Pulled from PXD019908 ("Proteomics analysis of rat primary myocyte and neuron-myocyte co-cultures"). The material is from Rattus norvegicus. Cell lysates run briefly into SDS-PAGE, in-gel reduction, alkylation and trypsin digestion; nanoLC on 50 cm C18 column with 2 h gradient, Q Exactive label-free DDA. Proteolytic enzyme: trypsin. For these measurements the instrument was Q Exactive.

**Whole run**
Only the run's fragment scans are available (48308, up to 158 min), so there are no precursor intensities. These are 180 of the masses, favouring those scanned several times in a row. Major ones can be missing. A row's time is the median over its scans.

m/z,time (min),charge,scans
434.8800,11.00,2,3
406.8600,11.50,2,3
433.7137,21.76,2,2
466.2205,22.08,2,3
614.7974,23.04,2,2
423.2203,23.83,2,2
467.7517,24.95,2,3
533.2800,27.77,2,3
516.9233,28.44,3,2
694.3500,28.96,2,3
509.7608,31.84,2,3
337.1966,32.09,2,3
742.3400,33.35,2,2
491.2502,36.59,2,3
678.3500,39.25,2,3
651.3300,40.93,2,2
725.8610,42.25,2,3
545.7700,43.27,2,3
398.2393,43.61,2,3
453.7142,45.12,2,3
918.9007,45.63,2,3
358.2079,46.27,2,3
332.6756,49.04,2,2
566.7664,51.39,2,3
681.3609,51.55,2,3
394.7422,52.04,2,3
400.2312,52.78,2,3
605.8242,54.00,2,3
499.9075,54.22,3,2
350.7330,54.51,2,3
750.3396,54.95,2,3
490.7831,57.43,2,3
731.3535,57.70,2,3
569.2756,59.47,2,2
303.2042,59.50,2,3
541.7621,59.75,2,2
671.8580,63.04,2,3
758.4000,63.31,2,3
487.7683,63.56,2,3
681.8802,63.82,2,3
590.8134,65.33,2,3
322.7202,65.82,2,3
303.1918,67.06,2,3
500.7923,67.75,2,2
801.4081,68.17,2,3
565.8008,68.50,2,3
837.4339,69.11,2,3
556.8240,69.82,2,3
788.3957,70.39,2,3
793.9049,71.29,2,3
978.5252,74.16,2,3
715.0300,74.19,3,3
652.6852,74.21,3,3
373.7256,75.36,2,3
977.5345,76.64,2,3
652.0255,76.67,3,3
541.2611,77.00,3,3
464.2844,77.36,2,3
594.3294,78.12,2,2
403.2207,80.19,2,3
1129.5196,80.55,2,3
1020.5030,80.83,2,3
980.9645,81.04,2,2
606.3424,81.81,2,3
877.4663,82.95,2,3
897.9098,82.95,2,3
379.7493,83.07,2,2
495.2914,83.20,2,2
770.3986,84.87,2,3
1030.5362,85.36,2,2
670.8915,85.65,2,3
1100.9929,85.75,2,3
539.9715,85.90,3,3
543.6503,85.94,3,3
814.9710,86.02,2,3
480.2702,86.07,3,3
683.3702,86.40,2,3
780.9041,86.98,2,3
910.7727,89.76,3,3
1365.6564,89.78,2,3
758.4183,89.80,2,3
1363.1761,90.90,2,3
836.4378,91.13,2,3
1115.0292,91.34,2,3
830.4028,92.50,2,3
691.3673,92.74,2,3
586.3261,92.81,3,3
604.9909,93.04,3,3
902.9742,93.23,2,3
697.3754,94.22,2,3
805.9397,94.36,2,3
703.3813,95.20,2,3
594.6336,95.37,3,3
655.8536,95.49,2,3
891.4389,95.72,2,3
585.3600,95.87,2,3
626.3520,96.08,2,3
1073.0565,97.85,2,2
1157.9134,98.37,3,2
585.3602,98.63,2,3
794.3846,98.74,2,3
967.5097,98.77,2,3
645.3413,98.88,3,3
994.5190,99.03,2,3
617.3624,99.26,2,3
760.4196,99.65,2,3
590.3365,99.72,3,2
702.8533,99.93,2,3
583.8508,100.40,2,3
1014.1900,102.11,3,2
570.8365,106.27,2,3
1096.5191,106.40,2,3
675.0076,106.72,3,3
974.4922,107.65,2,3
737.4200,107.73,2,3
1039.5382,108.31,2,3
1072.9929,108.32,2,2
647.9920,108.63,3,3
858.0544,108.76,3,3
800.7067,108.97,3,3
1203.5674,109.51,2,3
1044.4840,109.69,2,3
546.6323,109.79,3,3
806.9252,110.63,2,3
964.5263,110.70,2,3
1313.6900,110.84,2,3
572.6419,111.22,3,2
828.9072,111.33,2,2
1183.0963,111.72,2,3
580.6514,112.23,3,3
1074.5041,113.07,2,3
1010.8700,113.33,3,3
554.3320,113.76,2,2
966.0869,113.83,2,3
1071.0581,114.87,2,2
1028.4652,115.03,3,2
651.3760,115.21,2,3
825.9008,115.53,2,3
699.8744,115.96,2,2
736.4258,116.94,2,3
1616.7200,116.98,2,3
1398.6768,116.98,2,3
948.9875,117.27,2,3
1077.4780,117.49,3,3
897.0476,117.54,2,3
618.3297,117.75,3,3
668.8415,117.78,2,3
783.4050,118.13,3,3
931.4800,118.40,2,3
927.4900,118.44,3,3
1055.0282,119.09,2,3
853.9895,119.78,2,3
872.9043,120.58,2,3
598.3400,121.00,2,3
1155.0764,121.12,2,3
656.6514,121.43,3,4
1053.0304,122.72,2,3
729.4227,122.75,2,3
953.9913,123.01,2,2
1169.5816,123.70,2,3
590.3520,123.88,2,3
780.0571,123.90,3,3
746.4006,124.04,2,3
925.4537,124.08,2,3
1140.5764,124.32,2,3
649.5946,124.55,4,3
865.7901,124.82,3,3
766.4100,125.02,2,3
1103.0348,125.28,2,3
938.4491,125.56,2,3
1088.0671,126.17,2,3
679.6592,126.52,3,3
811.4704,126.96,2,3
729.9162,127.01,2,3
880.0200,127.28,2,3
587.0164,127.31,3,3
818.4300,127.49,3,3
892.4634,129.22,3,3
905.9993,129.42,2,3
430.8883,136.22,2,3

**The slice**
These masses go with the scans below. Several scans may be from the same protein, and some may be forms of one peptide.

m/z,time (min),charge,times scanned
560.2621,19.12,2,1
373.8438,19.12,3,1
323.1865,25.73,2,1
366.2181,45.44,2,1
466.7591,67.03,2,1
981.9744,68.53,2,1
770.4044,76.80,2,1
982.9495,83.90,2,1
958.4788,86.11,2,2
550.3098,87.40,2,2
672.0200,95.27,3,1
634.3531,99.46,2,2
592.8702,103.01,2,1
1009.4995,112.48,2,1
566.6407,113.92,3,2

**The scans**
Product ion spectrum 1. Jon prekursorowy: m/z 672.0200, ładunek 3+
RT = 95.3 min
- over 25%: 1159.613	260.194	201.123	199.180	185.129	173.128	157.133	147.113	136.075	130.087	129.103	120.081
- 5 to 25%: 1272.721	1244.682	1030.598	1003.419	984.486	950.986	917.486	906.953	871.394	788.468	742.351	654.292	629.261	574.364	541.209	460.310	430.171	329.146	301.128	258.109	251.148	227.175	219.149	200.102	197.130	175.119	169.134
Best candidate: IAQEYHLELEDVNSLLK - 99%
Fragment ions:
129.103 → y1-H2O
130.087 → y1-NH3
136.075 → Y immonium
147.113 → y1
157.133 → a2
173.128 → int. SL-CO
185.129 → b2
199.180 → int. LL-CO
200.102 → int. AQ
201.123 → int. SL
227.175 → int. LL
258.109 → int. QE
260.194 → y2
301.128 → int. YH
329.146 → int. AQE
430.171 → int. EYH
460.310 → y4
574.364 → y5
742.351 → b6
906.953 → y15-NH3++
917.486 → y8
950.986 → y16++
984.486 → b8
1030.598 → y9
1159.613 → y10
1272.721 → y11

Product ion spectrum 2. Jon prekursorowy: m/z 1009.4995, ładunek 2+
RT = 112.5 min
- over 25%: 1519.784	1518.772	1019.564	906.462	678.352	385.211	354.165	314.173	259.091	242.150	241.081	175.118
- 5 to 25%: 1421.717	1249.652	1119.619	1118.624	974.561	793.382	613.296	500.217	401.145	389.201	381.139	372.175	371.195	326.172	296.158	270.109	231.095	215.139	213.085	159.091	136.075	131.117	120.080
Best candidate: EEIQPGDMVIIDQFIDR - 99%
Fragment ions:
120.080 → F immonium
175.118 → y1
231.095 → a2
241.081 → b2-H2O
242.150 → int. IQ
259.091 → b2
270.109 → int. PGD
354.165 → b3-H2O
372.175 → b3
401.145 → int. PGDM
500.217 → int. PGDMV
613.296 → int. PGDMVI
678.352 → y5
793.382 → y6
906.462 → y7
1019.564 → y8
1118.624 → y9
1119.619 → y9 M+1
1249.652 → y10
1421.717 → y12
1518.772 → y13
1519.784 → y13 M+1

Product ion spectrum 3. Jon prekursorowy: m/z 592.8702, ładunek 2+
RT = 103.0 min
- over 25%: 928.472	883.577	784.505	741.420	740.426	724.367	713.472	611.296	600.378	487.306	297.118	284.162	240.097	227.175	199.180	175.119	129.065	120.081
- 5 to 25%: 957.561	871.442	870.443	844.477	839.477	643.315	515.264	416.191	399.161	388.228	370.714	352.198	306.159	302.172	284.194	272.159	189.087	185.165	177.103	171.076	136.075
Best candidate: STLVAIIVGVGR - 99%
Fragment ions:
171.076 → b2-H2O
175.119 → y1
189.087 → b2
284.162 → b3-H2O
302.172 → b3
388.228 → y4
487.306 → y5
600.378 → y6
713.472 → y7
784.505 → y8
883.577 → y9

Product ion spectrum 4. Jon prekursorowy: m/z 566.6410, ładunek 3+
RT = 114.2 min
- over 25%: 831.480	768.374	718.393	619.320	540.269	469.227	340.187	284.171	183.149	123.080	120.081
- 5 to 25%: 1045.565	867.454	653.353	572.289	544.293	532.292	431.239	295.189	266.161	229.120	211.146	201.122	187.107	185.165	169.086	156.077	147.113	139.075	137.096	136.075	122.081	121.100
Best candidate: PLEEALDVIVSTFHK - 99%
Fragment ions:
120.081 → F immonium
147.113 → y1
183.149 → a2
187.107 → int. VS
201.122 → int. LD-CO
211.146 → b2
229.120 → int. LD
266.161 → y2-H2O
284.171 → y2
340.187 → b3
431.239 → y3
469.227 → b4
532.292 → y4
540.269 → b5
619.320 → y5
653.353 → b6
718.393 → y6
768.374 → b7
831.480 → y7
867.454 → b8
1045.565 → y9

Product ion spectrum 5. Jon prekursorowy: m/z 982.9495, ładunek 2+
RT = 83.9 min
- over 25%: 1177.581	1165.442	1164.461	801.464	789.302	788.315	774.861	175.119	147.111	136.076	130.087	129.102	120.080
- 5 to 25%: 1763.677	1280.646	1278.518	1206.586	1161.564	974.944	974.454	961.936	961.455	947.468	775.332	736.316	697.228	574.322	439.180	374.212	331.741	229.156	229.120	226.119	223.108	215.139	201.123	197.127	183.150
Best candidate: TSIDAYDNFDNISLAQR + a sodium ion in place of a proton (+21.982 Da) (site open) - 40% / something unlisted - 60%
Fragment ions:
120.080 → F immonium
136.076 → Y immonium
175.119 → y1
201.123 → int. SI
374.212 → y3
439.180 → b4
574.322 → y5
788.315 → b7
801.464 → y7
974.454 → prec-NH3++
1164.461 → b10
1177.581 → y10

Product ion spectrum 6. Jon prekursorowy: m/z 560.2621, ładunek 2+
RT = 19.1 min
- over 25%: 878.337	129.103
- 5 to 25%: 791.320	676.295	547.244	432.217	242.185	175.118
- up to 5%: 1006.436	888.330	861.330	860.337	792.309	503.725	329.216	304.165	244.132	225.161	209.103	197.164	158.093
Best candidate: LKSDEDQER - 90%
Fragment ions:
158.093 → y1-NH3
175.118 → y1
225.161 → b2-NH3
242.185 → b2
304.165 → y2
329.216 → b3
432.217 → y3
503.725 → y8++
547.244 → y4
676.295 → y5
791.320 → y6
860.337 → y7-H2O
861.330 → y7-NH3
878.337 → y7
1006.436 → y8

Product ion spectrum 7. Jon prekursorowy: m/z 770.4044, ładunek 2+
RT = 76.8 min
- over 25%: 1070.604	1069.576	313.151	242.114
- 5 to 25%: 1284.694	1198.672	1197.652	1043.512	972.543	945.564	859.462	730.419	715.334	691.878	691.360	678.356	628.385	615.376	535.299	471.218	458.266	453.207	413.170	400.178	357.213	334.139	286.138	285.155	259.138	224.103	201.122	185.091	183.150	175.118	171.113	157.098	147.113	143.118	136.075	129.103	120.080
Best candidate: ASPSGAPLEDVVIER - 99%
Fragment ions:
175.118 → y1
224.103 → int. PSG-H2O
242.114 → int. PSG
313.151 → int. PSGA
400.178 → b5
453.207 → b6-H2O
471.218 → b6
535.299 → y9++
615.376 → y5
691.360 → y13++
730.419 → y6
859.462 → y7
972.543 → y8
1069.576 → y9
1197.652 → y11
1284.694 → y12

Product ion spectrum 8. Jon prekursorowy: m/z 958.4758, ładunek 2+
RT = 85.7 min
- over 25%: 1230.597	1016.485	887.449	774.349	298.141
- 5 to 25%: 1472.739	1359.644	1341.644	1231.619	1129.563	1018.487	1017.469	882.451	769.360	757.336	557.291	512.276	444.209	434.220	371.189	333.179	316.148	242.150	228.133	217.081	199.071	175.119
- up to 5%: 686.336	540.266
Best candidate: DTVQLETLELPQDC(cam)VR - 99%
Fragment ions:
175.119 → y1
199.071 → b2-H2O
217.081 → b2
228.133 → int. VQ
242.150 → int. QL
298.141 → b3-H2O
316.148 → b3
371.189 → int. QLE
434.220 → y3
444.209 → b4
540.266 → b5-NH3
557.291 → b5
686.336 → b6
757.336 → y6-NH3
769.360 → b7-H2O
774.349 → y6
882.451 → b8-H2O
887.449 → y7
1016.485 → y8
1129.563 → y9
1230.597 → y10
1341.644 → y11-H2O
1359.644 → y11
1472.739 → y12

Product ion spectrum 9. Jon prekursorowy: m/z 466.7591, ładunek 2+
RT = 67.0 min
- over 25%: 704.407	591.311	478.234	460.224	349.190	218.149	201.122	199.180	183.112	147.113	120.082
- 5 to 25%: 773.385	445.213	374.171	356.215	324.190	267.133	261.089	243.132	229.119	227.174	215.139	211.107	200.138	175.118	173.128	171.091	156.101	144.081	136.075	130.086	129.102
Best candidate: EVLIEMAK - 99%
Fragment ions:
129.102 → y1-H2O
130.086 → y1-NH3
147.113 → y1
199.180 → int. LI-CO
200.138 → y2-H2O
201.122 → a2
211.107 → b2-H2O
215.139 → int. IE-CO
218.149 → y2
227.174 → int. LI
229.119 → b2
243.132 → int. IE
261.089 → int. EM
324.190 → b3-H2O
349.190 → y3
445.213 → int. IEMA
460.224 → y4-H2O
478.234 → y4
591.311 → y5
704.407 → y6

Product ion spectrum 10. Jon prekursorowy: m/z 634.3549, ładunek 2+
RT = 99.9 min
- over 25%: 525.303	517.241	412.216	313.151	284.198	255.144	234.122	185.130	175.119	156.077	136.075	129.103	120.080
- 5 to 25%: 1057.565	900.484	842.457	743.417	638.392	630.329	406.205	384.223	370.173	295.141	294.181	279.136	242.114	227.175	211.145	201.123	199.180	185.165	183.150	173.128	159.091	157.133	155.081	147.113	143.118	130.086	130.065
Best candidate: IPGSAVLIFDVH - 99%
Fragment ions:
120.080 → F immonium
155.081 → int. PG
156.077 → y1
183.150 → a2
199.180 → int. LI-CO
211.145 → b2
227.175 → int. LI
242.114 → int. PGS
255.144 → y2
284.198 → int. AVL
313.151 → int. PGSA
370.173 → y3
517.241 → y4
525.303 → b6
630.329 → y5
638.392 → b7
743.417 → y6
1057.565 → y10

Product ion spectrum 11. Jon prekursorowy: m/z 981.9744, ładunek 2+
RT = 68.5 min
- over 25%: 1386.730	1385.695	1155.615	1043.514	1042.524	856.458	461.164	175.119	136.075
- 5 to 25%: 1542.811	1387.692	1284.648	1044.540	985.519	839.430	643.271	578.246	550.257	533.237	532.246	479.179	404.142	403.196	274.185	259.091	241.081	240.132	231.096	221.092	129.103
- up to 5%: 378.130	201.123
Best candidate: EEYGVTELGEPNNSAVVR - 99%
Fragment ions:
136.075 → Y immonium
175.119 → y1
201.123 → int. VT
221.092 → int. YG
231.096 → a2
241.081 → b2-H2O
259.091 → b2
274.185 → y2
404.142 → b3-H2O
461.164 → b4-H2O
479.179 → b4
578.246 → b5
839.430 → y8-NH3
856.458 → y8
985.519 → y9
1042.524 → y10
1155.615 → y11
1284.648 → y12
1385.695 → y13

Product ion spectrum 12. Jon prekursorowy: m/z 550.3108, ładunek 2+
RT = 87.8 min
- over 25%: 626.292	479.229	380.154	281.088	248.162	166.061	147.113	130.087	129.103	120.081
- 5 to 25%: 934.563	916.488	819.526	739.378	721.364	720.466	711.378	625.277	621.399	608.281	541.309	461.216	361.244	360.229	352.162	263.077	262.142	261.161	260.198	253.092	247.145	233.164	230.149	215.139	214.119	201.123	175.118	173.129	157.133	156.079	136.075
Best candidate: (fo)-HDVVFLITK - 90%
Fragment ions:
120.081 → F immonium
129.103 → y1-H2O
130.087 → y1-NH3
147.113 → y1
166.061 → b1
215.139 → int. IT
230.149 → y2-H2O
233.164 → int. FL-CO
247.145 → int. VF
248.162 → y2
253.092 → a2
261.161 → int. FL
263.077 → b2-H2O
281.088 → b2
352.162 → a3
360.229 → int. VFL
361.244 → y3
380.154 → b3
461.216 → b4-H2O
479.229 → b4
541.309 → prec-H2O++
608.281 → b5-H2O
621.399 → y5
626.292 → b5
711.378 → a6
720.466 → y6
721.364 → b6-H2O
739.378 → b6
819.526 → y7
934.563 → y8

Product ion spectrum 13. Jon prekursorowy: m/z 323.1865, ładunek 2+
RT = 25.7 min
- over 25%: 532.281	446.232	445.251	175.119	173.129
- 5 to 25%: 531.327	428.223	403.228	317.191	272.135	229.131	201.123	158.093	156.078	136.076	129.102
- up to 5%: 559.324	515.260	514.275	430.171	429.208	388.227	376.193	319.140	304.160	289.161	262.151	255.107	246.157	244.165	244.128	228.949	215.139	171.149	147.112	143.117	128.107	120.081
Best candidate: LSGAAAR - 99%
Fragment ions:
158.093 → y1-NH3
173.129 → a2
175.119 → y1
201.123 → b2
229.131 → y2-NH3
246.157 → y2
317.191 → y3
388.227 → y4
428.223 → y5-NH3
445.251 → y5
514.275 → y6-H2O
515.260 → y6-NH3
532.281 → y6

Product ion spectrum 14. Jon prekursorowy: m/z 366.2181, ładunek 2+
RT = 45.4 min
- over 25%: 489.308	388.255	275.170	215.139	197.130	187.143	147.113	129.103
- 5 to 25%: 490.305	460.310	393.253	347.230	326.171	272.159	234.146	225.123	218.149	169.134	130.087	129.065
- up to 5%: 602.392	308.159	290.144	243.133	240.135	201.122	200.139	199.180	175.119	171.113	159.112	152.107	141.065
Best candidate: ELTIGAK - 99%
Fragment ions:
129.065 → int. GA
129.103 → y1-H2O
130.087 → y1-NH3
147.113 → y1
171.113 → int. IG
200.139 → y2-H2O
201.122 → y2-NH3
215.139 → a2
218.149 → y2
225.123 → b2-H2O
243.133 → b2
272.159 → int. TIG
275.170 → y3
326.171 → b3-H2O
388.255 → y4
489.308 → y5
602.392 → y6

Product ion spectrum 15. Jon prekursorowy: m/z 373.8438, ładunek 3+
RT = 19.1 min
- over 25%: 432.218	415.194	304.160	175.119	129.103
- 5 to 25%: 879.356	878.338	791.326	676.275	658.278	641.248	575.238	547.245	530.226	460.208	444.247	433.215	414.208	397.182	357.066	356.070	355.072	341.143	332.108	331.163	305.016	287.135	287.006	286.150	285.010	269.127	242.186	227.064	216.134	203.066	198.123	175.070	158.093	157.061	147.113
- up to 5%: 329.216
The same neutral mass as scan 6, at another charge and at about the same time. Shared peaks include that scan's b2, b3, y1, y2, y3, y4, y6 and y7.
Best candidate: LKSDEDQER - 90%
Fragment ions:
158.093 → y1-NH3
175.070 → int. SD-CO
175.119 → y1
198.123 → int. KS-H2O
203.066 → int. SD
216.134 → int. KS
242.186 → b2
286.150 → y2-H2O
287.135 → y2-NH3
304.160 → y2
329.216 → b3
332.108 → int. SDE
414.208 → y3-H2O
415.194 → y3-NH3
432.218 → y3
444.247 → b4
530.226 → y4-NH3
547.245 → y4
658.278 → y5-H2O
791.326 → y6
878.338 → y7

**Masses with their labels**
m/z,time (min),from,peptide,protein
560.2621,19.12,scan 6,LKSDEDQER,Fkbp10
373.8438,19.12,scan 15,LKSDEDQER,Fkbp10
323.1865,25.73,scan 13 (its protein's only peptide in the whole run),LSGAAAR,Cdkn2d (rests on one peptide)
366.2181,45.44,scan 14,ELTIGAK,S100a6
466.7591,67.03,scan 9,EVLIEMAK,Mtap
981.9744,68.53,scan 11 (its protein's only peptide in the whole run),EEYGVTELGEPNNSAVVR,Ifitm2 (rests on one peptide)
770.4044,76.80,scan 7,ASPSGAPLEDVVIER,Fkbp10
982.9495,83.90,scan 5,"TSIDAYDNFDNISLAQR plus a sodium ion in place of a proton (+21.982 Da), site not determined (only a guess)","Cltc, if the peptide is right"
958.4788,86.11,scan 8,DTVQLETLELPQDC(cam)VR,Fkbp10
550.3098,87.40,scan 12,(fo)-HDVVFLITK,Cltc
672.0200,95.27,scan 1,IAQEYHLELEDVNSLLK,Ndufaf4
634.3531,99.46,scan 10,IPGSAVLIFDVH,Fkbp10
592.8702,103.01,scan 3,STLVAIIVGVGR,Fkbp10
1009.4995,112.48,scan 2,EEIQPGDMVIIDQFIDR,Mtap
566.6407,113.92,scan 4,PLEEALDVIVSTFHK,S100a4

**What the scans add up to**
- Scans 2 and 9: 2 peptides of S-methyl-5'-thioadenosine phosphorylase (Mtap, A0A0G2K583). These scans cover residues 100-116 and 150-157 of its 283 residues.
- Scans 3, 6, 7, 8, 10 and 15: 5 peptides of peptidylprolyl isomerase (Fkbp10, Q5U2V1). These scans cover residues 39-53, 91-102, 271-286, 363-374 and 574-582 of its 587 residues.